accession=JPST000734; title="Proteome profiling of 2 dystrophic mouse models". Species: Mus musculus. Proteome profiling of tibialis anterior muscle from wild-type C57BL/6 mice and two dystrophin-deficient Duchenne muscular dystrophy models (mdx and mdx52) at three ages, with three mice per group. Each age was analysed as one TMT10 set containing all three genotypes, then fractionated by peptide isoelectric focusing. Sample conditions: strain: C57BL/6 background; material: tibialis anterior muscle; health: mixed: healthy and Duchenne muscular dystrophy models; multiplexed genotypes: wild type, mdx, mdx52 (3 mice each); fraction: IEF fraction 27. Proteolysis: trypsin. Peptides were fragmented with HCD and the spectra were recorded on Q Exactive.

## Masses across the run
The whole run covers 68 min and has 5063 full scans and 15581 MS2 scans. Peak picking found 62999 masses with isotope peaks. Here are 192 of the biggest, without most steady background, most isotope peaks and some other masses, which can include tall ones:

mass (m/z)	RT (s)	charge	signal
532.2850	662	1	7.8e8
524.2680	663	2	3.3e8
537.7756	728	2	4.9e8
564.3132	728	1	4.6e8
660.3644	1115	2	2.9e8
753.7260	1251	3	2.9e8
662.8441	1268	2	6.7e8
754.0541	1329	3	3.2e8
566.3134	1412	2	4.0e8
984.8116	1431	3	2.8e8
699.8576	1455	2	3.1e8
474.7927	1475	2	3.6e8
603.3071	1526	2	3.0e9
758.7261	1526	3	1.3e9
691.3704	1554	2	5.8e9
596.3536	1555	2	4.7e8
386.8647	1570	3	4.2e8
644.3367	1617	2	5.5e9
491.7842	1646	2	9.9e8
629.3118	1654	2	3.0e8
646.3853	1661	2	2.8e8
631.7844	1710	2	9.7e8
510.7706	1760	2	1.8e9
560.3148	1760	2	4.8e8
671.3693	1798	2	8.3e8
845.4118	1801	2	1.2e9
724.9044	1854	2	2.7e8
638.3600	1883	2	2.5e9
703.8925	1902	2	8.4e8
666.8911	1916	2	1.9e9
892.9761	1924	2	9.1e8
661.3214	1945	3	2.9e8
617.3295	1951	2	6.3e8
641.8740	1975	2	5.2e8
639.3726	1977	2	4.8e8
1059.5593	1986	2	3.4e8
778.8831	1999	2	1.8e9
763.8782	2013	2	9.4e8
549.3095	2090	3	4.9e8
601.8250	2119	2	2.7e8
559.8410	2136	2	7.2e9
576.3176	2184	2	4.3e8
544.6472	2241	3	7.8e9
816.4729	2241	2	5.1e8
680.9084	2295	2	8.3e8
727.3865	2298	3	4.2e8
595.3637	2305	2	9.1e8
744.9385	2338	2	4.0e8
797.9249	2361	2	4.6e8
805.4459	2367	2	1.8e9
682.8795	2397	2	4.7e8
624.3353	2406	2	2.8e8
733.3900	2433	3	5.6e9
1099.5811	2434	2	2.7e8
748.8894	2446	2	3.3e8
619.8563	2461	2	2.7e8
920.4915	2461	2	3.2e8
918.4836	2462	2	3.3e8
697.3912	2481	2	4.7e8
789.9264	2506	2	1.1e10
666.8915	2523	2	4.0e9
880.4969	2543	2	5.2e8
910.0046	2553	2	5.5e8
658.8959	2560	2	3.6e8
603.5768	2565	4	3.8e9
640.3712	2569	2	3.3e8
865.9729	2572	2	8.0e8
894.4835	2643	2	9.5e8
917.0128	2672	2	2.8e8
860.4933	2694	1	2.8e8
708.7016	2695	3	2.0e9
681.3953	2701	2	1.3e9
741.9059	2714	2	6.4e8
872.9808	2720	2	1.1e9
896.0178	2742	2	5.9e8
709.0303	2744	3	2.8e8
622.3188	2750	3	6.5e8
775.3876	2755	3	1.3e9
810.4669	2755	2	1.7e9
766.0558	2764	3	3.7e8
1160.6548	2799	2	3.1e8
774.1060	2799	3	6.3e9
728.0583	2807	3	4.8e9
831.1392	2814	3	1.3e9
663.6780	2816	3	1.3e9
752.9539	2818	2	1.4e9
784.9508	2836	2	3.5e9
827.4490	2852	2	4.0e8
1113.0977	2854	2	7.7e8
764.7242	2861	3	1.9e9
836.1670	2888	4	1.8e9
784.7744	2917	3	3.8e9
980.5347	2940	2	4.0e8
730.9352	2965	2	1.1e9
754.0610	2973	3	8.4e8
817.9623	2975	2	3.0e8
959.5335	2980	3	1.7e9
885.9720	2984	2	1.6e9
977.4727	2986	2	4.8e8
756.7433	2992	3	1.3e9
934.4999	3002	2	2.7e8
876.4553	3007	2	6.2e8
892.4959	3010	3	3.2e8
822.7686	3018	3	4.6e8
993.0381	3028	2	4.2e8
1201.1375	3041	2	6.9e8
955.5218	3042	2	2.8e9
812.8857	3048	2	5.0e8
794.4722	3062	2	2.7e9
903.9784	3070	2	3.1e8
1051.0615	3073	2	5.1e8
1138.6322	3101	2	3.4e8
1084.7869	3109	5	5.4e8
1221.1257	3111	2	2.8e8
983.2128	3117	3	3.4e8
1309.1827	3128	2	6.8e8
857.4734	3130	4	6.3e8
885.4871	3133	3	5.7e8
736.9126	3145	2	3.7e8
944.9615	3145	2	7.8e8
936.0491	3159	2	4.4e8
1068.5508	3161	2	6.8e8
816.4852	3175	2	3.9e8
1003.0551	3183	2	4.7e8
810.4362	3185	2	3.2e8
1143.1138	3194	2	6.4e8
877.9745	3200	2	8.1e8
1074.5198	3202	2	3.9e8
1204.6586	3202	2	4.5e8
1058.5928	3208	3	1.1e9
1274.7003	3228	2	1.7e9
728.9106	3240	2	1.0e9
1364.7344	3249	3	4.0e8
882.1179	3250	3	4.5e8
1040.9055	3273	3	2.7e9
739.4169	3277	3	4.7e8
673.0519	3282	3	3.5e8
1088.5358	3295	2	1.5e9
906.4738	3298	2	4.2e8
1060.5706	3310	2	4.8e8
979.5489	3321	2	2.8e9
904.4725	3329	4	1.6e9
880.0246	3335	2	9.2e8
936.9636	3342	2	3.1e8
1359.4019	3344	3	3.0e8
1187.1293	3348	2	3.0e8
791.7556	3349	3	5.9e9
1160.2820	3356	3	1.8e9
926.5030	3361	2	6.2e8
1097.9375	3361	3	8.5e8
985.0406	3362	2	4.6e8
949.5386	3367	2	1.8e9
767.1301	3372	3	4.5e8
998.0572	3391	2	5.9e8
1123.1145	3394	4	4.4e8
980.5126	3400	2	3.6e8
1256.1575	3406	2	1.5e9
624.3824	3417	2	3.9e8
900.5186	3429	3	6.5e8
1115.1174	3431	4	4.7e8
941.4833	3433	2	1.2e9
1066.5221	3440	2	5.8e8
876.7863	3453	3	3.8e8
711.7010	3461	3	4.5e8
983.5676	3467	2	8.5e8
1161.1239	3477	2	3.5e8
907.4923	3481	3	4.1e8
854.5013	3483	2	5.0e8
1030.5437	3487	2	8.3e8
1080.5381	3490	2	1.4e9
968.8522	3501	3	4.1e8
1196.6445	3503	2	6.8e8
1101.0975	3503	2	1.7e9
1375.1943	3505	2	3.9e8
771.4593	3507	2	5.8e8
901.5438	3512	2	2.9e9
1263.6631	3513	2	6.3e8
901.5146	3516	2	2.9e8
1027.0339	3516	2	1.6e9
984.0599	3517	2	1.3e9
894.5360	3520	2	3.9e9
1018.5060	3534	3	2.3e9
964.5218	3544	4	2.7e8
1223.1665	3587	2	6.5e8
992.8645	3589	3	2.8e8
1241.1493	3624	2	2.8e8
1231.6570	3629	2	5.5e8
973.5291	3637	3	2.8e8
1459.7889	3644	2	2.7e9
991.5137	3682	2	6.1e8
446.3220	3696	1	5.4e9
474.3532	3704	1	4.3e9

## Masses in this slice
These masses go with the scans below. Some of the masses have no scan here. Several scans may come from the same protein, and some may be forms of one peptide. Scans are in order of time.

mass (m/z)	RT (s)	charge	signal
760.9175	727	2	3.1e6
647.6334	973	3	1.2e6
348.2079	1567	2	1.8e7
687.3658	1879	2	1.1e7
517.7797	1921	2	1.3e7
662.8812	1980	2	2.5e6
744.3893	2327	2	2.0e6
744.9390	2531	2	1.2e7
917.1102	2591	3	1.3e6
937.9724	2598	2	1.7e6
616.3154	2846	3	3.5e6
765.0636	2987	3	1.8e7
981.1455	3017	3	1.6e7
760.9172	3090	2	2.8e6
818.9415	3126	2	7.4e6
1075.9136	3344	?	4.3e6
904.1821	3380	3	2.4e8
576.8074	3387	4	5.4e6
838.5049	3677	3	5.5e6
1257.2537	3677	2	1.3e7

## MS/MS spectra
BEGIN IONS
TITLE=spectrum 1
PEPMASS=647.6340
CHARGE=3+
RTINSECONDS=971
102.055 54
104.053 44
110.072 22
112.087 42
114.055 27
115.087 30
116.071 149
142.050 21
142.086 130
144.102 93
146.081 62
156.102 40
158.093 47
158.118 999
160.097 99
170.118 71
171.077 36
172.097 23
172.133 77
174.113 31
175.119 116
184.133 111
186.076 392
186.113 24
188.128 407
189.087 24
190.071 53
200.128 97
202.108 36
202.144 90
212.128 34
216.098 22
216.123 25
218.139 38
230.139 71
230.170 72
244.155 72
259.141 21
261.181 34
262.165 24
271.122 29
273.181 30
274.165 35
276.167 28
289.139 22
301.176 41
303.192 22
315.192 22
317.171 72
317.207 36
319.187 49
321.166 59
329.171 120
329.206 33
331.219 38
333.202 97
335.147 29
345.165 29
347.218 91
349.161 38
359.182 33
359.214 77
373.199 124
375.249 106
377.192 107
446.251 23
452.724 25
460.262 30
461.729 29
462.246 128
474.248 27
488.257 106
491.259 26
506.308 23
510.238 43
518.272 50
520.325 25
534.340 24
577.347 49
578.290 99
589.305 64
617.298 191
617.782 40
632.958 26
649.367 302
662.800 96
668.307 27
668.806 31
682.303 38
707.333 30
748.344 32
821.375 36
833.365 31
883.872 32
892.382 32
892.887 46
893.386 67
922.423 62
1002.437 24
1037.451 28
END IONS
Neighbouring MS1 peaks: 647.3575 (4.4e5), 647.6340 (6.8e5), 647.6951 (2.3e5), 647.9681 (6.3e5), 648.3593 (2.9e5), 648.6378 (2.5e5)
Labelled peaks: 102.055 (immonium E), 104.053 (immonium M), 112.087 (immonium R-NH3), 158.093 (y(1)-NH3), 175.119 (y(1)), 230.170 (intact tag), 259.141 (y(2)-NH3), 276.167 (y(2)), 331.219 (a(1)), 345.165 (y(6)-H2O(2+)), 359.214 (b(1)), 452.724 (b(5)(2+)), 460.262 (a(2)), 488.257 (b(2)), 491.259 (y(4)), 510.238 (b(6)(2+)), 578.290 (y(5)), 589.305 (a(3)), 617.298 (b(3)), 617.782 (b(8)(2+)), 662.800 (y(11)(2+)), 682.303 (b(9)(2+)), 707.333 (y(6)), 748.344 (b(4)), 821.375 (y(7)), 833.365 (b(12)(2+)), 922.423 (y(8)), 1002.437 (b(6)-NH3), 1037.451 (y(9))
Candidate peptides:
1. [+229.1629]-EEEMRDTNESTNTR (confidence 99%)
Source protein: Transmembrane emp24 domain-containing protein 10 (Tmed10, Q9D1D4)

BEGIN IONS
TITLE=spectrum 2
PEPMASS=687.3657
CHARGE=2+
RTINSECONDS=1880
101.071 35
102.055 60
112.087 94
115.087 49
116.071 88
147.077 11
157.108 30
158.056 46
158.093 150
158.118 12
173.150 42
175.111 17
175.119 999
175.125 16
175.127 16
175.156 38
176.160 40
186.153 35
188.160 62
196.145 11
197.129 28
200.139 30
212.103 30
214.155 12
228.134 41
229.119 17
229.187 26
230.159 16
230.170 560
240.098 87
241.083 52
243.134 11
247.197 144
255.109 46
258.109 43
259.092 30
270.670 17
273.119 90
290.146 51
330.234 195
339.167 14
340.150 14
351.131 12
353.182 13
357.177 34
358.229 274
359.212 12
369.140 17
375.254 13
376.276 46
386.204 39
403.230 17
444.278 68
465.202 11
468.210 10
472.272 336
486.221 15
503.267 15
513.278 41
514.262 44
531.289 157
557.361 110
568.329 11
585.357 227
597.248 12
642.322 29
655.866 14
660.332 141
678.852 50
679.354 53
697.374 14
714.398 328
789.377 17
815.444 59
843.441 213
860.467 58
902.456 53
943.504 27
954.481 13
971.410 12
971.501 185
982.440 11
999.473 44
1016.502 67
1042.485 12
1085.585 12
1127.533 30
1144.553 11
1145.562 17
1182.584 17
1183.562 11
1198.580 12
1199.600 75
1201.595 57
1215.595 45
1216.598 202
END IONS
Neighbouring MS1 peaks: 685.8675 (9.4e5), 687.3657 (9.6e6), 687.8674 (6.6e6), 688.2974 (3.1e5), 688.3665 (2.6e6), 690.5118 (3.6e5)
Labelled peaks: 101.071 (immonium Q), 102.055 (immonium E), 112.087 (immonium R-NH3), 157.108 (y(1)-H2O), 158.093 (y(1)-NH3), 175.119 (y(1)), 200.139 (int NL-CO), 228.134 (int NL), 229.119 (int LD), 230.170 (intact tag), 240.098 (int EQ-H2O), 241.083 (int EE-H2O), 243.134 (int LE), 258.109 (int EQ), 259.092 (int EE), 273.119 (y(2)-NH3), 290.146 (y(2)), 330.234 (a(1)), 339.167 (int NLE-H2O), 357.177 (int NLE), 358.229 (b(1)), 386.204 (y(3)-NH3), 403.230 (y(3)), 444.278 (a(2)), 472.272 (b(2)), 486.221 (int NLEE), 513.278 (y(4)-H2O), 514.262 (y(4)-NH3), 531.289 (y(4)), 557.361 (a(3)), 568.329 (b(3)-NH3), 585.357 (b(3)), 642.322 (y(5)-H2O), 660.332 (y(5)), 678.852 (prec-NH3(2+)), 679.354 (prec-NH3(2+) iso1), 697.374 (b(4)-NH3), 714.398 (b(4)), 789.377 (y(6)), 815.444 (a(5)), 843.441 (b(5)), 902.456 (y(7)), 943.504 (a(6)), 954.481 (b(6)-NH3), 971.501 (b(6)), 999.473 (y(8)-NH3), 1016.502 (y(8)), 1182.584 (b(8)-NH3)
Candidate peptides:
1. [+229.1629]-QNLEEQLDR (confidence 99%)
Source protein: Protein LZIC (Lzic, Q8K3C3)

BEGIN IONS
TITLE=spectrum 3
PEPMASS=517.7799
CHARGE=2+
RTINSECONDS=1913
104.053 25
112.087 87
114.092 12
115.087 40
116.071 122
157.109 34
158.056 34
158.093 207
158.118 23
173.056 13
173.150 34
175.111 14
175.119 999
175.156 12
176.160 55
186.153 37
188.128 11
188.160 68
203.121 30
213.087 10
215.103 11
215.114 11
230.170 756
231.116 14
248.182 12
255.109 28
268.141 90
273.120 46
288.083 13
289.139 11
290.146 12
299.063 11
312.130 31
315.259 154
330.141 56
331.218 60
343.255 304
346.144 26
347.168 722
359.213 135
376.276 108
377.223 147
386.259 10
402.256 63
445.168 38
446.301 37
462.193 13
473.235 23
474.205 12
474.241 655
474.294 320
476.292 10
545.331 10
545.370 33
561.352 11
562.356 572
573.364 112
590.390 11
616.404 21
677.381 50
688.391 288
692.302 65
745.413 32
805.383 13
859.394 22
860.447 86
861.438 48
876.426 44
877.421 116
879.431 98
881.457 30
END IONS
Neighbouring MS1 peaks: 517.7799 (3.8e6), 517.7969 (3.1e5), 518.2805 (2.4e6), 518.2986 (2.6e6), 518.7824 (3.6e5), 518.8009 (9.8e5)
Labelled peaks: 104.053 (immonium M), 112.087 (immonium R-NH3), 157.109 (y(1)-H2O), 158.093 (y(1)-NH3), 173.056 (int DG), 175.119 (y(1)), 203.121 (int MV-CO), 215.103 (int VD), 230.170 (intact tag), 231.116 (int MV), 273.120 (y(2)-NH3), 288.083 (int DGD), 290.146 (y(2)), 315.259 (a(1)), 330.141 (y(3)-NH3), 343.255 (b(1)), 346.144 (int MVD), 347.168 (y(3)), 445.168 (y(4)-NH3), 446.301 (a(2)), 462.193 (y(4)), 474.294 (b(2)), 545.370 (a(3)), 573.364 (b(3)), 688.391 (b(4)), 692.302 (y(6)), 745.413 (b(5)), 860.447 (b(6))
Candidate peptides:
1. [+229.1629]-LMVDGDR (confidence 99%)
Source protein: Plastin-3 (Pls3, Q99K51)

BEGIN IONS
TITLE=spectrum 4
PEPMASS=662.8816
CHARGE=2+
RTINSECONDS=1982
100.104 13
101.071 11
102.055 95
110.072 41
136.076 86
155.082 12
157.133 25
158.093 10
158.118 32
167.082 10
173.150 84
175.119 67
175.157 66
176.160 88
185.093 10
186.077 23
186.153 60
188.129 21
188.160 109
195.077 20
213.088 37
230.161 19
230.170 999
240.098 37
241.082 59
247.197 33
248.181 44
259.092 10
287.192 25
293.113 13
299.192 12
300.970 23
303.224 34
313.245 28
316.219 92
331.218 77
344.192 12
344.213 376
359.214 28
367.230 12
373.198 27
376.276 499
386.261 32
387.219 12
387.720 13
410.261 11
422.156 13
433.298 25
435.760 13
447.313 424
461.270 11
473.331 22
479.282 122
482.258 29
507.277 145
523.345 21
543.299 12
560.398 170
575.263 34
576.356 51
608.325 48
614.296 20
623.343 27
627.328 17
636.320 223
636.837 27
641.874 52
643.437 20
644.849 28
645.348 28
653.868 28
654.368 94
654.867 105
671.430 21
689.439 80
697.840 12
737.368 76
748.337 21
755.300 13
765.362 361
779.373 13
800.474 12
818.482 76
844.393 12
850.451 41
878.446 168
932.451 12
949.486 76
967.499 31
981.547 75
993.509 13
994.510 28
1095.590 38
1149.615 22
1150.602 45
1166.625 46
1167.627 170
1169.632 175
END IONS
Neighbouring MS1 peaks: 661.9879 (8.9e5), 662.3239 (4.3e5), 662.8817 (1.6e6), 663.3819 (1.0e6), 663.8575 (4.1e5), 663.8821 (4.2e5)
Labelled peaks: 102.055 (immonium E), 136.076 (immonium Y), 230.170 (intact tag), 241.082 (int EE-H2O), 259.092 (int EE), 293.113 (int YE), 316.219 (a(1)), 344.213 (b(1)), 376.276 (y(1)), 422.156 (int YEE), 447.313 (y(2)), 479.282 (a(2)), 507.277 (b(2)), 560.398 (y(3)), 608.325 (a(3)), 636.320 (b(3)), 653.868 (prec-H2O(2+)), 654.368 (prec-NH3(2+)), 654.867 (prec-NH3(2+) iso1), 671.430 (y(4)-H2O), 689.439 (y(4)), 737.368 (a(4)), 748.337 (b(4)-NH3), 765.362 (b(4)), 800.474 (y(5)-H2O), 818.482 (y(5)), 850.451 (a(5)), 878.446 (b(5)), 932.451 (b(6)-NH3), 949.486 (b(6)), 981.547 (y(6))
Candidate peptides:
1. [+229.1629]-NYEEIAK[+229.1629] (confidence 99%)
Source protein: Transmembrane emp24 domain-containing protein 10 (Tmed10, Q9D1D4)

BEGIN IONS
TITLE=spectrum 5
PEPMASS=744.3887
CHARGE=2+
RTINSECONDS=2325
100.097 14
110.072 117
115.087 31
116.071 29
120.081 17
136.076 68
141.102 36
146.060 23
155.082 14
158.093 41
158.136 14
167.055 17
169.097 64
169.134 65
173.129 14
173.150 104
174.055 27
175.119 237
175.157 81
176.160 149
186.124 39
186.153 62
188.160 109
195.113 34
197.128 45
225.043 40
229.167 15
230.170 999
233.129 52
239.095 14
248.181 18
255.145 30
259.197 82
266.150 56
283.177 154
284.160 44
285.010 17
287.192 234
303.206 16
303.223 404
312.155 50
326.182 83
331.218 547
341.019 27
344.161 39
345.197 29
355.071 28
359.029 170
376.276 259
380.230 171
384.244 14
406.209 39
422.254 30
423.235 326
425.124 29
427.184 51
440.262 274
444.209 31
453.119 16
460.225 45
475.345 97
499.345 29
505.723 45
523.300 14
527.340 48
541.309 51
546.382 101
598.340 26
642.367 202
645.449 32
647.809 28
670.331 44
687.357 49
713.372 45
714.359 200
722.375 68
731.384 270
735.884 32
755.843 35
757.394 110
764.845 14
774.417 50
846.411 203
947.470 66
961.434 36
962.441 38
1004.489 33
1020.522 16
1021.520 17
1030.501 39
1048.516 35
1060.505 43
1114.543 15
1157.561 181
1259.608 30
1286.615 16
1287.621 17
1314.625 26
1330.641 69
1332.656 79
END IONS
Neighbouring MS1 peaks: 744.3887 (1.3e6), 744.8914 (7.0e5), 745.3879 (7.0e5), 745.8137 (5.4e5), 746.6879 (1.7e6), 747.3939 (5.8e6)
Labelled peaks: 141.102 (int PA-CO), 158.093 (y(1)-NH3), 169.097 (int PA), 169.134 (int PV-CO), 175.119 (y(1)), 195.113 (int PP), 197.128 (int PV), 230.170 (intact tag), 266.150 (int PPA), 303.223 (a(1)), 312.155 (int PVD), 326.182 (y(3)-NH3), 331.218 (b(1)), 422.254 (y(4)-H2O), 423.235 (y(4)-NH3), 427.184 (int PVDD), 440.262 (y(4)), 499.345 (a(3)), 523.300 (y(5)-H2O), 527.340 (b(3)), 541.309 (y(5)), 642.367 (b(4)), 713.372 (y(6)-H2O), 714.359 (y(6)-NH3), 731.384 (y(6)), 757.394 (b(5)), 846.411 (y(7)), 947.470 (b(6)), 961.434 (y(8)), 962.441 (y(8) iso1), 1020.522 (a(7)), 1021.520 (a(7) iso1), 1030.501 (b(7)-H2O), 1048.516 (b(7)), 1060.505 (y(9)), 1157.561 (y(10))
Candidate peptides:
1. [+229.1629]-TPVDDW[+3.9949]TPPAR (confidence 90%)
Source protein: E3 ubiquitin/ISG15 ligase TRIM25 (Trim25, Q61510)

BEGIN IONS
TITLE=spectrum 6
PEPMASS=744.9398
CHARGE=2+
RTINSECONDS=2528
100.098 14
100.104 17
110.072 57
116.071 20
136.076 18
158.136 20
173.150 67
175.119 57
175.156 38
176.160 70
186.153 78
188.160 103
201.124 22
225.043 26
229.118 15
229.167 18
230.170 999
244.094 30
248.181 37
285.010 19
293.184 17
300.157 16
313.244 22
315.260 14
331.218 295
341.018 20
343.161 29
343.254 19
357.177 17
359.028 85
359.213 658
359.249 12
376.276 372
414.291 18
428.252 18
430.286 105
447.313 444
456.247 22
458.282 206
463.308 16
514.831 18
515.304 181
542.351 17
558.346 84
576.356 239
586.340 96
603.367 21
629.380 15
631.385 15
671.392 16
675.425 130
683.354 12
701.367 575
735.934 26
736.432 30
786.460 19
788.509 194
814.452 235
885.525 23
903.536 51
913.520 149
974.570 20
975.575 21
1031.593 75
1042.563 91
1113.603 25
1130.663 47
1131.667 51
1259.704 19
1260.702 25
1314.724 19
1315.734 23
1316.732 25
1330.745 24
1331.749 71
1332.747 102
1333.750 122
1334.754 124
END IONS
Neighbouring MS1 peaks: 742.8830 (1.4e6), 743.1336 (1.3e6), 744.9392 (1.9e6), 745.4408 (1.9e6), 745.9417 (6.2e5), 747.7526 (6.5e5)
Labelled peaks: 201.124 (int DL-CO), 229.118 (int DL), 230.170 (intact tag), 244.094 (int GAD), 300.157 (int ADL), 331.218 (a(1)), 343.161 (int VGAD), 357.177 (int GADL), 359.213 (b(1)), 359.249 (y(1)-NH3), 376.276 (y(1)), 430.286 (a(2)), 447.313 (y(2)), 458.282 (b(2)), 515.304 (b(3)), 558.346 (y(3)-H2O), 576.356 (y(3)), 586.340 (b(4)), 675.425 (y(4)), 683.354 (b(5)-H2O), 701.367 (b(5)), 735.934 (prec-H2O(2+)), 736.432 (prec-NH3(2+)), 786.460 (a(6)), 788.509 (y(5)), 814.452 (b(6)), 885.525 (y(6)-H2O), 903.536 (y(6)), 913.520 (b(7)), 974.570 (y(7)), 975.575 (y(7) iso1), 1031.593 (y(8)), 1042.563 (b(8)), 1113.603 (b(9)), 1130.663 (y(9)), 1131.667 (y(9) iso1)
Candidate peptides:
1. [+229.1629]-EVGADLVEAK[+229.1629] (confidence 99%)
Source protein: AMP deaminase 1 (Ampd1, Q3V1D3)

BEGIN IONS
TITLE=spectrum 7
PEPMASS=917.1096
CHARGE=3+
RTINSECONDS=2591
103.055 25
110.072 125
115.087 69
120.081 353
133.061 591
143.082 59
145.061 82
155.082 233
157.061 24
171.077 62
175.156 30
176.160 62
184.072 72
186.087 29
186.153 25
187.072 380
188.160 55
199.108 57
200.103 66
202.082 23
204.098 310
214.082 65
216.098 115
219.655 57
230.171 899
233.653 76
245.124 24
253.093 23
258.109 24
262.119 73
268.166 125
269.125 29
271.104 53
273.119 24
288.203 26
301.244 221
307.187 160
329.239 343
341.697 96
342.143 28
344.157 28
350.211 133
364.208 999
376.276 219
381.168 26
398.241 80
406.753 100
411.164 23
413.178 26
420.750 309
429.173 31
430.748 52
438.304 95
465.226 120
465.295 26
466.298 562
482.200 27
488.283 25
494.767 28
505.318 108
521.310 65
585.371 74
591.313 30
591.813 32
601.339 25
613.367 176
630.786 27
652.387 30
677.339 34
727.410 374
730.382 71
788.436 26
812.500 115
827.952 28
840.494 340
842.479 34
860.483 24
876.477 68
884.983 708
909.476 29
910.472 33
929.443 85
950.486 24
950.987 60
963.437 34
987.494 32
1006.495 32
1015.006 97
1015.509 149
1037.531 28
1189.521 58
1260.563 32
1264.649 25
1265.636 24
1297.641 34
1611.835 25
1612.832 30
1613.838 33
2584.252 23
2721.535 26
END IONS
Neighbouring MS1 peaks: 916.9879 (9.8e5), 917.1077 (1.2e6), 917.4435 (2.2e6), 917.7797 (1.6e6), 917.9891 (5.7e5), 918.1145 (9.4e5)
Labelled peaks: 110.072 (immonium H), 115.087 (int AA-CO), 120.081 (immonium F), 133.061 (y(1)), 143.082 (int AA), 145.061 (int SG), 184.072 (int GSG-H2O), 186.087 (y(2)-H2O), 187.072 (y(2)-NH3), 200.103 (int GAA), 202.082 (int GSG), 204.098 (y(2)), 216.098 (int SGA), 230.171 (intact tag), 233.653 (b(2)(2+)), 258.109 (y(3)-NH3), 262.119 (int FN), 273.119 (int GSGA), 301.244 (a(1)), 307.187 (b(3)(2+)), 329.239 (b(1)), 364.208 (b(4)(2+)), 420.750 (b(5)(2+)), 438.304 (a(2)), 466.298 (b(2)), 585.371 (a(3)), 591.313 (b(8)(2+)), 591.813 (b(8)(2+) iso1), 613.367 (b(3)), 727.410 (b(4)), 812.500 (a(5)), 840.494 (b(5)), 929.443 (int PEDDK[+229.1629]D), 950.486 (b(12)(2+)), 1006.495 (b(13)-NH3(2+)), 1015.006 (b(13)(2+)), 1015.509 (b(13)(2+) iso1)
Candidate peptides:
1. [+229.1629]-VHFNLPEDDK[+229.1629]DMEASSGSGAAN (confidence 99%)
Source protein: Myopalladin (Mypn, Q5DTJ9)

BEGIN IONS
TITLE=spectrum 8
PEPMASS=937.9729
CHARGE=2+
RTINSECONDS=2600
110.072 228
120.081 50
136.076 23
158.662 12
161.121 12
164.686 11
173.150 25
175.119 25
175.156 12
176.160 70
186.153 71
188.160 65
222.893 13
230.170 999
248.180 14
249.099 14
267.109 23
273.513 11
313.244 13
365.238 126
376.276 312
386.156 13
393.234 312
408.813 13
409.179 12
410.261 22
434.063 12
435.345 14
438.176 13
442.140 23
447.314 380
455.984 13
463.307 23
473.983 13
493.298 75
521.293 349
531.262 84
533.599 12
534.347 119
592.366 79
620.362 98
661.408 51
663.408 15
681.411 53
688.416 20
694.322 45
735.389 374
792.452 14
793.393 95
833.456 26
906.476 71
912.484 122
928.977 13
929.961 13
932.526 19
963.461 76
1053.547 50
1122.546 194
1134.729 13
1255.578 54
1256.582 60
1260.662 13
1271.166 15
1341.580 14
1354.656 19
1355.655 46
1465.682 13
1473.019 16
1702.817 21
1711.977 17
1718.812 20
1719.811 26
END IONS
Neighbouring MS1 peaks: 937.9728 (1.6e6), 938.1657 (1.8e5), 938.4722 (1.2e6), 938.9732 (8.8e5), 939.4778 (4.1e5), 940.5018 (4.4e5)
Labelled peaks: 120.081 (immonium F), 136.076 (immonium Y), 230.170 (intact tag), 365.238 (a(1)), 376.276 (y(1)), 393.234 (b(1)), 447.314 (y(2)), 493.298 (a(2)), 521.293 (b(2)), 534.347 (y(3)), 592.366 (a(3)), 620.362 (b(3)), 663.408 (y(4)-H2O), 681.411 (y(4)), 735.389 (b(4)), 912.484 (y(6)), 928.977 (prec-H2O(2+)), 963.461 (b(6)), 1122.546 (y(8)-H2O), 1255.578 (y(9)), 1256.582 (y(9) iso1), 1354.656 (y(10)), 1465.682 (y(11)-NH3)
Candidate peptides:
1. [+229.1629]-YQVDP[+15.9949]DAC[+57.0215]FSAK[+229.1629] (confidence 75%)
Source protein: Non-selective voltage-gated ion channel VDAC1 (Vdac1, Q60932), if the peptide is right

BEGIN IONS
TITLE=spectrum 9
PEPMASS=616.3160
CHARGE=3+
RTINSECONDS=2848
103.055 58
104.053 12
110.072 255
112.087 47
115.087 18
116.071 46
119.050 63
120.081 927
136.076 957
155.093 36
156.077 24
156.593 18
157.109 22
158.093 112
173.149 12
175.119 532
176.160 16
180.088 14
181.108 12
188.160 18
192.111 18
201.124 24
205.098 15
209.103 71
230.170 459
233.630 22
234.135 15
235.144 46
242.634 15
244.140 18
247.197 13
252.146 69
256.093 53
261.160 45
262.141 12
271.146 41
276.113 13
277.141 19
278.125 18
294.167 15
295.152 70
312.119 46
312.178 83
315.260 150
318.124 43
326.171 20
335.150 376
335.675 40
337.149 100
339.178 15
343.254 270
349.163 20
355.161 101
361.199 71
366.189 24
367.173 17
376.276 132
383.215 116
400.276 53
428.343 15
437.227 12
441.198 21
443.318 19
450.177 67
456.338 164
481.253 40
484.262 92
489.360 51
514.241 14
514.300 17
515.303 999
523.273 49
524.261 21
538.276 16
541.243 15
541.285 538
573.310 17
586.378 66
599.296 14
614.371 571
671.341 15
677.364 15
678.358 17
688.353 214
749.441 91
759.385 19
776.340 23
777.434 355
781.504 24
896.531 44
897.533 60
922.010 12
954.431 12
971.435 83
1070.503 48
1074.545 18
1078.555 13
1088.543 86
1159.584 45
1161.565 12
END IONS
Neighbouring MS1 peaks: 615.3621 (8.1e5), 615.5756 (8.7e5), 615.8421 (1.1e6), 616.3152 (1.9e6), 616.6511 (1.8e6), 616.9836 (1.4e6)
Labelled peaks: 110.072 (immonium H), 112.087 (immonium R-NH3), 120.081 (immonium F), 136.076 (immonium Y), 156.593 (y(2)(2+)), 157.109 (y(1)-H2O), 158.093 (y(1)-NH3), 175.119 (y(1)), 181.108 (int AH-CO), 192.111 (y(3)(2+)), 205.098 (int FG), 209.103 (int AH), 230.170 (intact tag), 233.630 (y(4)-H2O(2+)), 242.634 (y(4)(2+)), 262.141 (y(5)-H2O(2+)), 271.146 (y(5)(2+)), 294.167 (y(2)-H2O), 295.152 (y(2)-NH3), 312.119 (int VN[-17.0265]D), 312.178 (y(2)), 315.260 (a(1)), 335.675 (y(6)-H2O(2+)), 343.254 (b(1)), 366.189 (y(3)-NH3), 367.173 (int GTAH), 383.215 (y(3)), 400.276 (b(2)), 484.262 (y(4)), 515.303 (b(3)), 523.273 (y(5)-H2O), 524.261 (y(5)-NH3), 541.285 (y(5)), 586.378 (a(4)), 614.371 (b(4)), 688.353 (y(6)), 749.441 (a(5)), 759.385 (y(7)), 777.434 (b(5)), 971.435 (y(9)), 1070.503 (y(10)), 1088.543 (b(8)), 1159.584 (b(9))
Candidate peptides:
1. [+229.1629]-LGDVYVN[-17.0265]DAFGTAHR (confidence 70%)
Source protein: Phosphoglycerate kinase 1 (Pgk1, P09411) (or a close relative), if the peptide is right

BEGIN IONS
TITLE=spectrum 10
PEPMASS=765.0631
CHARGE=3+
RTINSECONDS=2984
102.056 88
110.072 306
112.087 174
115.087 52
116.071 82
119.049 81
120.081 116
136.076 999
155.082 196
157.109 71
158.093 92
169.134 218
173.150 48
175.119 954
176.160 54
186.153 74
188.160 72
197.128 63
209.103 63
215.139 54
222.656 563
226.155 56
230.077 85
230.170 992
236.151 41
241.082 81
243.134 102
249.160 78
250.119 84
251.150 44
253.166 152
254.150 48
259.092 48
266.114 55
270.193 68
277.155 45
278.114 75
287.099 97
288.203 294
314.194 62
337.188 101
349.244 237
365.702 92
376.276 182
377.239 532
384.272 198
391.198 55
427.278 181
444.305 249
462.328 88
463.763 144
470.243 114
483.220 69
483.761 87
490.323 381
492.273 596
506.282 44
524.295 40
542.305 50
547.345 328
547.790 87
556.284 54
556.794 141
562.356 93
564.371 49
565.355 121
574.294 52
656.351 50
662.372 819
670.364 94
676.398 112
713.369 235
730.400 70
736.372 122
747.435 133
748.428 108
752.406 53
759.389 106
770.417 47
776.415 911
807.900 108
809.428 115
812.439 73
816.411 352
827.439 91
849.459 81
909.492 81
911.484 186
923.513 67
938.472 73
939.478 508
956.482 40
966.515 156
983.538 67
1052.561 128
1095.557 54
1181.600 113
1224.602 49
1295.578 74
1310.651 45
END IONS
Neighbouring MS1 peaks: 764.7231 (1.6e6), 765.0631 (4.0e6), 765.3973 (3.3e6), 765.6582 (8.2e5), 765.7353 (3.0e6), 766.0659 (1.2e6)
Labelled peaks: 102.056 (immonium E), 112.087 (immonium R-NH3), 120.081 (immonium F), 136.076 (immonium Y), 155.082 (int GP), 157.109 (y(1)-H2O), 158.093 (y(1)-NH3), 169.134 (int PV-CO), 175.119 (y(1)), 197.128 (int PV), 215.139 (int LE-CO), 222.656 (y(3)(2+)), 230.077 (int N[+0.9840]N), 230.170 (intact tag), 241.082 (int EE-H2O), 243.134 (int LE), 249.160 (int YL-CO), 250.119 (int NY-CO), 254.150 (int GPV), 259.092 (int EE), 270.193 (int IR), 277.155 (int YL), 278.114 (int NY), 287.099 (int GN[+0.9840]N), 314.194 (y(2)-NH3), 337.188 (y(5)(2+)), 349.244 (a(1)), 365.702 (y(6)(2+)), 377.239 (b(1)), 391.198 (int NYL), 427.278 (y(3)-NH3), 444.305 (y(3)), 462.328 (a(2)), 463.763 (y(8)(2+)), 483.220 (int PVGND), 483.761 (y(9)-NH3(2+)), 490.323 (b(2)), 492.273 (y(9)(2+)), 542.305 (y(4)-NH3), 547.345 (b(3)), 547.790 (y(10)-H2O(2+)), 556.794 (y(10)(2+)), 656.351 (y(5)-NH3), 662.372 (b(4)), 713.369 (y(6)-NH3), 730.400 (y(6)), 759.389 (y(13)(2+)), 776.415 (b(5)), 807.900 (y(14)-NH3(2+)), 812.439 (y(7)-NH3), 816.411 (y(14)(2+)), 909.492 (y(8)-NH3), 911.484 (a(6)), 939.478 (b(6)), 966.515 (y(9)-NH3), 983.538 (y(9)), 1052.561 (b(7)), 1095.557 (y(10)-NH3), 1181.600 (b(8)), 1224.602 (y(11)-NH3), 1310.651 (b(9))
Candidate peptides:
1. [+229.1629]-FLGN[+0.9840]NYLEEGPVGNDIRR (confidence 99%)
Source protein: AMP deaminase 1 (Ampd1, Q3V1D3)

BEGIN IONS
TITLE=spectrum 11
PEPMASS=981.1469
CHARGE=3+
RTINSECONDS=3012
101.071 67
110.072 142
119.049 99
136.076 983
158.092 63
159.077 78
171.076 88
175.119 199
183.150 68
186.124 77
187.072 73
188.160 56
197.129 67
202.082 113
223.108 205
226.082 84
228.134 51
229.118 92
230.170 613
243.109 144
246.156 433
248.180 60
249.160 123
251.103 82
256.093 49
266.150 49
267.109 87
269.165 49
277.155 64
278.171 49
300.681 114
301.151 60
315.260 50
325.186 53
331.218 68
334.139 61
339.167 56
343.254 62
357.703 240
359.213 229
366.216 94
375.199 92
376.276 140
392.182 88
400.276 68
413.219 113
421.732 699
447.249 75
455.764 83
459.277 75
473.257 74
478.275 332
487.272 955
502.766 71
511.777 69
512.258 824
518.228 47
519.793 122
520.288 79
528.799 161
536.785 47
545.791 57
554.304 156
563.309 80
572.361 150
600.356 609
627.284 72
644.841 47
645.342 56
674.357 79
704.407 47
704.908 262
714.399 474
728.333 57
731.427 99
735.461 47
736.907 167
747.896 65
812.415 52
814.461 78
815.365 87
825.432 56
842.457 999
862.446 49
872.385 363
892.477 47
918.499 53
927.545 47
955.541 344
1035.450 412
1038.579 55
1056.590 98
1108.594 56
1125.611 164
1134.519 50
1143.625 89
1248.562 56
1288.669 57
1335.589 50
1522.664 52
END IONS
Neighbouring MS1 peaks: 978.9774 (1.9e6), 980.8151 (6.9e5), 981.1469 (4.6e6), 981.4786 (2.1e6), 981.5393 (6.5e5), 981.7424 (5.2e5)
Labelled peaks: 101.071 (immonium Q), 110.072 (immonium H), 136.076 (immonium Y), 158.092 (y(1)-NH3), 159.077 (int AS), 175.119 (y(1)), 187.072 (int DA), 202.082 (int SN), 223.108 (int SY-CO), 228.134 (int IN), 229.118 (int ID), 230.170 (intact tag), 243.109 (int NQ), 246.156 (y(2)), 249.160 (int YI-CO), 251.103 (int SY), 267.109 (int HE), 277.155 (int YI), 301.151 (int SNV), 331.218 (a(1)), 359.213 (b(1)), 375.199 (y(3)), 392.182 (int YID), 459.277 (a(2)), 487.272 (b(2)), 512.258 (y(4)), 518.228 (y(9)(2+)), 572.361 (a(3)), 600.356 (b(3)), 627.284 (y(5)), 714.399 (b(4)), 728.333 (y(6)), 814.461 (a(5)), 815.365 (y(7)), 825.432 (b(5)-NH3), 842.457 (b(5)), 872.385 (y(8)), 927.545 (a(6)), 955.541 (b(6)), 1035.450 (y(9)), 1038.579 (b(7)-H2O), 1056.590 (b(7)), 1125.611 (b(8)-H2O), 1134.519 (y(10)), 1143.625 (b(8)), 1248.562 (y(11)), 1288.669 (b(9)-H2O), 1335.589 (y(12))
Candidate peptides:
1. [+229.1629]-EQINQLTSYIDASNVYGSTDHEAR at M+1 (confidence 99%)
Source protein: Peroxidasin homolog (Pxdn, Q3UQ28)

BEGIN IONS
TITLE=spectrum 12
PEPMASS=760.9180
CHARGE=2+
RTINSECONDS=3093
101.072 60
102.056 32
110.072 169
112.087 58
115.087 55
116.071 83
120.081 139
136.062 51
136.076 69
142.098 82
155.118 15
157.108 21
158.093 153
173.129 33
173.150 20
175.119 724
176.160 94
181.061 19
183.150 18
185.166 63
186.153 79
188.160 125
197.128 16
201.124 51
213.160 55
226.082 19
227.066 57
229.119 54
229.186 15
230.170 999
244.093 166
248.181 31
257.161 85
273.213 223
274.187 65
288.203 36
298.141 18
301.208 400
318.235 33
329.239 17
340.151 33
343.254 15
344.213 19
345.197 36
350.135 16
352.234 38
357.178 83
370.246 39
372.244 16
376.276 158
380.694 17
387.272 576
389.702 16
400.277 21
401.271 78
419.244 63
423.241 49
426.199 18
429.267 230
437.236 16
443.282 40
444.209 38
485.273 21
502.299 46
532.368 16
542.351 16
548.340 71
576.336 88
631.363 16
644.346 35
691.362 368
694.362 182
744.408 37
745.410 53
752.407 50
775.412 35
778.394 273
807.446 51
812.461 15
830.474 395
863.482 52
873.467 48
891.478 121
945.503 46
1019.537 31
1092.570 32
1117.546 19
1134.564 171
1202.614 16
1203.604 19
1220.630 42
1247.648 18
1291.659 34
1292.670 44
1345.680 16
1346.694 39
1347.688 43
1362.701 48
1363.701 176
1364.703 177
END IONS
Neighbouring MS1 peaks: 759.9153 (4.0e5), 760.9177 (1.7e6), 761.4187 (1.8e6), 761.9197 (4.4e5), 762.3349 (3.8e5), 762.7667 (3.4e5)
Labelled peaks: 101.072 (immonium Q), 112.087 (immonium R-NH3), 120.081 (immonium F), 157.108 (y(1)-H2O), 158.093 (y(1)-NH3), 173.129 (int SI-CO), 175.119 (y(1)), 185.166 (int LV-CO), 201.124 (int SI), 213.160 (int LV), 229.119 (int DL), 230.170 (intact tag), 244.093 (int QD), 257.161 (y(2)-NH3), 273.213 (a(1)), 274.187 (y(2)), 301.208 (b(1)), 350.135 (int FDS), 357.178 (int IQD), 370.246 (y(3)-NH3), 387.272 (y(3)), 401.271 (a(2)), 429.267 (b(2)), 444.209 (int DSIQ), 485.273 (y(4)-NH3), 502.299 (y(4)), 548.340 (a(3)), 576.336 (b(3)), 691.362 (b(4)), 752.407 (prec-NH3(2+)), 778.394 (b(5)), 812.461 (y(7)-H2O), 830.474 (y(7)), 863.482 (a(6)), 873.467 (b(6)-H2O), 891.478 (b(6)), 945.503 (y(8)), 1019.537 (b(7)), 1092.570 (y(9)), 1117.546 (b(8)-NH3), 1134.564 (b(8)), 1202.614 (y(10)-H2O), 1203.604 (y(10)-NH3), 1220.630 (y(10)), 1247.648 (b(9))
Candidate peptides:
1. [+229.1629]-AQFDSIQDLVR (confidence 99%)
Source protein: Tyrosine-protein kinase Fgr (Fgr, P14234)

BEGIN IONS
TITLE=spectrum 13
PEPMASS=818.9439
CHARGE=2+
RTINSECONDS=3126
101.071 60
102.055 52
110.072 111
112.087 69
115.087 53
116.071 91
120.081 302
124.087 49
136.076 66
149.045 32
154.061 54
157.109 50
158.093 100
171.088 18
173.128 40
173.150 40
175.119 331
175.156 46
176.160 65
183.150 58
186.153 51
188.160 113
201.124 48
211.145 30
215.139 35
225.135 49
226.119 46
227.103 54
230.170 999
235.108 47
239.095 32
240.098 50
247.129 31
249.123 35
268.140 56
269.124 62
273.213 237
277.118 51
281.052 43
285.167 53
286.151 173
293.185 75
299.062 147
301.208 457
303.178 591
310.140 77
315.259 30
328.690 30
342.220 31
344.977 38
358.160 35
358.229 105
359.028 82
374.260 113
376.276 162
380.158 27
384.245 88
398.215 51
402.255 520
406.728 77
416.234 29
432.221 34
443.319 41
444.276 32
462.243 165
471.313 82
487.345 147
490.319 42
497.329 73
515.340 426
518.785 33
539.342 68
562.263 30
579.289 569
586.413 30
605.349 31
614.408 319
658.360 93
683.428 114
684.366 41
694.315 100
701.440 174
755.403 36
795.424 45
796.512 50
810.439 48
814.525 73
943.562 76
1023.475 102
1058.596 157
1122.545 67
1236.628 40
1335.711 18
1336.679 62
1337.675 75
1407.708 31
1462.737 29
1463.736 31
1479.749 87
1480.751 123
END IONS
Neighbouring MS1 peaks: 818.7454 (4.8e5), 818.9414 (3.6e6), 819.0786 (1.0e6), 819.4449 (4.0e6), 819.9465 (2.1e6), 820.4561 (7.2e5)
Labelled peaks: 101.071 (immonium Q), 102.055 (immonium E), 112.087 (immonium R-NH3), 120.081 (immonium F), 157.109 (y(1)-H2O), 158.093 (y(1)-NH3), 173.128 (int SL-CO), 175.119 (y(1)), 201.124 (int SL), 215.139 (int TI), 230.170 (intact tag), 249.123 (int FE-CO), 273.213 (a(1)), 277.118 (int FE), 285.167 (y(2)-H2O), 286.151 (y(2)-NH3), 301.208 (b(1)), 303.178 (y(2)), 358.160 (int LED), 374.260 (a(2)), 384.245 (b(2)-H2O), 402.255 (b(2)), 432.221 (y(3)), 487.345 (a(3)), 497.329 (b(3)-H2O), 515.340 (b(3)), 562.263 (y(4)-NH3), 579.289 (y(4)), 586.413 (a(4)), 614.408 (b(4)), 683.428 (b(5)-H2O), 694.315 (y(5)), 701.440 (b(5)), 796.512 (b(6)-H2O), 814.525 (b(6)), 943.562 (b(7)), 1023.475 (y(8)), 1058.596 (b(8)), 1122.545 (y(9)), 1336.679 (y(11)), 1337.675 (y(11) iso1)
Candidate peptides:
1. [+229.1629]-ATIVSLEDFEQR (confidence 99%)
Source protein: Nuclear distribution protein nudE-like 1 (Ndel1, Q9ERR1)

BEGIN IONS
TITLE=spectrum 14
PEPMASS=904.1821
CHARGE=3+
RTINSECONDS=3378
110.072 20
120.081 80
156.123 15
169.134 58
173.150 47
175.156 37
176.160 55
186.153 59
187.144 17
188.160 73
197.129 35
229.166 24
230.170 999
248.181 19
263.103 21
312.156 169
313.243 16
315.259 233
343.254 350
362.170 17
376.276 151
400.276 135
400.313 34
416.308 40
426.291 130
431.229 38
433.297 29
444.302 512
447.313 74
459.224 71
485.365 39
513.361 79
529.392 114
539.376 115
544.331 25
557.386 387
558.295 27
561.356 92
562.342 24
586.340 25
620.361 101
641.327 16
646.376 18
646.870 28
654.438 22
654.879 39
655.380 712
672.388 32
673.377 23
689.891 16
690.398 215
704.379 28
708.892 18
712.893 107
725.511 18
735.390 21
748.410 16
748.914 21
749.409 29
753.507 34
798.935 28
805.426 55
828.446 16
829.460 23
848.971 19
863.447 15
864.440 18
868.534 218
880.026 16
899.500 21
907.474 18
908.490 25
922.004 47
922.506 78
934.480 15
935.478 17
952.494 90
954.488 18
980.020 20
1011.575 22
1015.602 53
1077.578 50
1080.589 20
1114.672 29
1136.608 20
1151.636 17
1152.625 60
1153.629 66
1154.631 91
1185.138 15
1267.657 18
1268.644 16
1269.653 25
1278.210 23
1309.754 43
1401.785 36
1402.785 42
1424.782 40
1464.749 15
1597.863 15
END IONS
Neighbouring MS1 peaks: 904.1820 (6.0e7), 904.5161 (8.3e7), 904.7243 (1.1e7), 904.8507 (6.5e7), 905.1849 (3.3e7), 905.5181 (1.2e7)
Labelled peaks: 120.081 (immonium F), 169.134 (int PV-CO), 197.129 (int PV), 230.170 (intact tag), 263.103 (int DF), 312.156 (int PVD), 315.259 (a(1)), 343.254 (b(1)), 362.170 (int VDF), 376.276 (y(1)), 416.308 (a(2)), 426.291 (b(2)-H2O), 444.302 (b(2)), 447.313 (y(2)), 459.224 (int PVDF), 529.392 (a(3)), 539.376 (b(3)-H2O), 544.331 (y(3)-NH3), 557.386 (b(3)), 558.295 (int PVDFV), 561.356 (y(3)), 620.361 (int DK[+229.1629]F), 646.376 (y(7)-H2O(2+)), 646.870 (y(7)-NH3(2+)), 654.438 (b(4)), 655.380 (y(7)(2+)), 672.388 (y(4)-H2O), 673.377 (y(4)-NH3), 690.398 (y(4)), 704.379 (y(8)-NH3(2+)), 712.893 (y(8)(2+)), 725.511 (a(5)), 735.390 (int DK[+229.1629]FD), 748.410 (y(9)(2+)), 748.914 (y(9)(2+) iso1), 749.409 (y(9)(2+) iso2), 753.507 (b(5)), 798.935 (y(10)(2+)), 805.426 (y(5)), 868.534 (b(6)), 880.026 (b(12)(2+)), 922.004 (y(12)(2+)), 922.506 (y(12)(2+) iso1), 934.480 (y(6)-H2O), 935.478 (y(6)-H2O iso1), 952.494 (y(6)), 1015.602 (b(7)), 1077.578 (y(15)(2+)), 1114.672 (b(8)), 1309.754 (y(7)), 1401.785 (b(11)), 1402.785 (b(11) iso1), 1424.782 (y(8))
Candidate peptides:
1. [+229.1629]-ITLPVDFVTADK[+229.1629]FDENAK[+229.1629] (confidence 99%)
Source protein: Phosphoglycerate kinase 1 (Pgk1, P09411)

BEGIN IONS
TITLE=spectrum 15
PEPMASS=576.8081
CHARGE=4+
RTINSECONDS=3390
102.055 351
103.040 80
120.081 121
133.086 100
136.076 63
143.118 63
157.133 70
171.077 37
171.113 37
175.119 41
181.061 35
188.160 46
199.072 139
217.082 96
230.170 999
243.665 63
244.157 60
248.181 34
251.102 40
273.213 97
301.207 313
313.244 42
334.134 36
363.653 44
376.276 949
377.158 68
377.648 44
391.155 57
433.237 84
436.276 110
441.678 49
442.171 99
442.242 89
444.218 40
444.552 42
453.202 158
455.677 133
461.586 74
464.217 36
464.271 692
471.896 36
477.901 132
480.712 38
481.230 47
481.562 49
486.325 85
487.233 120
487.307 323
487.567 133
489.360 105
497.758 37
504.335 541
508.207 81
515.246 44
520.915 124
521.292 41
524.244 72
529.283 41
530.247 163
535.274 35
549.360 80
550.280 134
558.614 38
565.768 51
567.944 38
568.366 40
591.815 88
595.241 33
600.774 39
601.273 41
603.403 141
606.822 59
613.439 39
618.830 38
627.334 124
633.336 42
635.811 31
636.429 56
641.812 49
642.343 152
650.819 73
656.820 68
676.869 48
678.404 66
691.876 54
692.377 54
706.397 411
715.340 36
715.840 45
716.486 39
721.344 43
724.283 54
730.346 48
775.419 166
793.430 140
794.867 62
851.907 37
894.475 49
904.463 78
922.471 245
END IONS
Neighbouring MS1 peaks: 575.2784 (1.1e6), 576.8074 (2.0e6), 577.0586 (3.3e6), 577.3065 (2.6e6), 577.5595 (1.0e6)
Labelled peaks: 102.055 (immonium E), 136.076 (immonium Y), 143.118 (int VA-CO), 171.113 (int VA), 199.072 (int ES-H2O), 217.082 (int ES), 230.170 (intact tag), 244.157 (y(2)-NH3(2+)), 273.213 (a(1)), 301.207 (b(1)), 376.276 (y(1)), 433.237 (y(5)-H2O(2+)), 436.276 (a(2)), 442.242 (y(5)(2+)), 464.271 (b(2)), 486.325 (y(2)-H2O), 487.307 (y(2)-NH3), 497.758 (y(6)-H2O(2+)), 504.335 (y(2)), 508.207 (int E[+37.9469]LVQ), 549.360 (a(3)), 550.280 (y(7)(2+)), 603.403 (y(3)), 606.822 (y(8)(2+)), 633.336 (y(9)-H2O(2+)), 642.343 (y(9)(2+)), 678.404 (a(4)), 691.876 (y(10)(2+)), 692.377 (y(10)(2+) iso1), 706.397 (b(4)), 716.486 (y(4)), 775.419 (b(5)-H2O), 793.430 (b(5)), 894.475 (a(6)), 904.463 (b(6)-H2O), 922.471 (b(6))
Candidate peptides:
1. [+229.1629]-AYLESEVAISEELVQK[+229.1629], carrying a calcium ion in place of two protons (+37.947 Da) at an undetermined site (confidence 90%)
Source protein: Reticulon-4 (Rtn4, Q99P72)

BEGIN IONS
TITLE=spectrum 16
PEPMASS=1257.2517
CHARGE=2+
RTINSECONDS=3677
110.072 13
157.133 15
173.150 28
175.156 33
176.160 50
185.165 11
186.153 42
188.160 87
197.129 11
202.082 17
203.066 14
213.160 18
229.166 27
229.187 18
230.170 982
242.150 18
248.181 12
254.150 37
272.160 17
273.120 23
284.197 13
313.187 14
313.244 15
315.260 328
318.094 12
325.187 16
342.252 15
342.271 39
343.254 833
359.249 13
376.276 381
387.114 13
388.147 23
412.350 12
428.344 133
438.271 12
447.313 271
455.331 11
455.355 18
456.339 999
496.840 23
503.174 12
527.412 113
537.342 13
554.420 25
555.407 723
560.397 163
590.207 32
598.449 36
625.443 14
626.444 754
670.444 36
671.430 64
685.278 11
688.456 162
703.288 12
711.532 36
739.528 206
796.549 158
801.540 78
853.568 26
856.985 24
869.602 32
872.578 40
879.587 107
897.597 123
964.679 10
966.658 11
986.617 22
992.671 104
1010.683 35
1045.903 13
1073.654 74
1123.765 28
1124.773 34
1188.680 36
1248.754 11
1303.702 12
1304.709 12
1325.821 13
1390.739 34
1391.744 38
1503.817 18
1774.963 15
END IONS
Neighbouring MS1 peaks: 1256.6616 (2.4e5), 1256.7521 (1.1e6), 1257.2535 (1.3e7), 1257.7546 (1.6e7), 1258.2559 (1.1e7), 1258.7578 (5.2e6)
Labelled peaks: 185.165 (int LV-CO), 202.082 (int SN), 203.066 (int SD), 213.160 (int LV), 230.170 (intact tag), 242.150 (int IQ), 254.150 (int LGT-H2O), 272.160 (int LGT), 273.120 (int SNA), 284.197 (int LVA), 313.187 (int AIQ), 315.260 (a(1)), 318.094 (int SDD), 343.254 (b(1)), 359.249 (y(1)-NH3), 376.276 (y(1)), 388.147 (int DSNA), 428.344 (a(2)), 447.313 (y(2)), 456.339 (b(2)), 527.412 (a(3)), 555.407 (b(3)), 560.397 (y(3)), 598.449 (a(4)), 626.444 (b(4)), 670.444 (y(4)-H2O), 671.430 (y(4)-NH3), 688.456 (y(4)), 711.532 (a(5)), 739.528 (b(5)), 796.549 (b(6)), 801.540 (y(5)), 869.602 (a(7)), 872.578 (y(6)), 879.587 (b(7)-H2O), 897.597 (b(7)), 986.617 (y(7)), 992.671 (b(8)-H2O), 1010.683 (b(8)), 1073.654 (y(8)), 1123.765 (b(9)), 1124.773 (b(9) iso1), 1188.680 (y(9)), 1303.702 (y(10)), 1304.709 (y(10) iso1), 1325.821 (b(11)), 1390.739 (y(11)), 1391.744 (y(11) iso1), 1503.817 (y(12)), 1774.963 (y(15))
Candidate peptides:
1. [+229.1629]-LLVALGTLISDDSNAIQLAK[+229.1629] (confidence 99%)
Source protein: Phospholipase A-2-activating protein (Plaa, P27612)

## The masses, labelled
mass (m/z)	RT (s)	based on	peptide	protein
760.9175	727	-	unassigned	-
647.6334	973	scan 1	[+229.1629]-EEEMRDTNESTNTR	Tmed10
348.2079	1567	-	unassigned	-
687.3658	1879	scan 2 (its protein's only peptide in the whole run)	[+229.1629]-QNLEEQLDR	Lzic (rests on one peptide)
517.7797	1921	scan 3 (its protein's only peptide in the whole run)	[+229.1629]-LMVDGDR	Pls3 (rests on one peptide)
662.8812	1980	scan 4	[+229.1629]-NYEEIAK[+229.1629]	Tmed10
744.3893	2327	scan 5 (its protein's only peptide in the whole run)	[+229.1629]-TPVDDW[+3.9949]TPPAR	Trim25 (rests on one peptide)
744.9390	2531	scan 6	[+229.1629]-EVGADLVEAK[+229.1629]	Ampd1
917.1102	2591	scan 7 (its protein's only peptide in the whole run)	[+229.1629]-VHFNLPEDDK[+229.1629]DMEASSGSGAAN	Mypn (rests on one peptide)
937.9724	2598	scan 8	[+229.1629]-YQVDP[+15.9949]DAC[+57.0215]FSAK[+229.1629] (uncertain)	Vdac1, if the peptide is right
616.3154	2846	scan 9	[+229.1629]-LGDVYVN[-17.0265]DAFGTAHR (uncertain)	Pgk1 (or a close relative), if the peptide is right
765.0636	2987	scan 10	[+229.1629]-FLGN[+0.9840]NYLEEGPVGNDIRR	Ampd1
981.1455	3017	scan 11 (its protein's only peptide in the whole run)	[+229.1629]-EQINQLTSYIDASNVYGSTDHEAR at M+1	Pxdn (rests on one peptide)
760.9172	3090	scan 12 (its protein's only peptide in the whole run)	[+229.1629]-AQFDSIQDLVR	Fgr (rests on one peptide)
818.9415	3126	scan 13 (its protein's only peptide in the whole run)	[+229.1629]-ATIVSLEDFEQR	Ndel1 (rests on one peptide)
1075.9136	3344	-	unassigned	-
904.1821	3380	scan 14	[+229.1629]-ITLPVDFVTADK[+229.1629]FDENAK[+229.1629]	Pgk1
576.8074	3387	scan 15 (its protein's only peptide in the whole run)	[+229.1629]-AYLESEVAISEELVQK[+229.1629] plus a calcium ion in place of two protons (+37.947 Da), site not determined	Rtn4 (rests on one peptide)
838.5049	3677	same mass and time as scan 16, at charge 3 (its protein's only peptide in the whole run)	[+229.1629]-LLVALGTLISDDSNAIQLAK[+229.1629]	Plaa (rests on one peptide)
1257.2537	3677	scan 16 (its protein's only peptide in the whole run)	[+229.1629]-LLVALGTLISDDSNAIQLAK[+229.1629]	Plaa (rests on one peptide)

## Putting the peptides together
- Scans 1 and 4: 2 peptides of Transmembrane emp24 domain-containing protein 10 (Tmed10, Q9D1D4). These scans cover residues 134-140 and 172-185 of its 219 residues.
- Scans 6 and 10: 2 peptides of AMP deaminase 1 (Ampd1, Q3V1D3). These scans cover residues 407-416 and 698-715 of its 745 residues.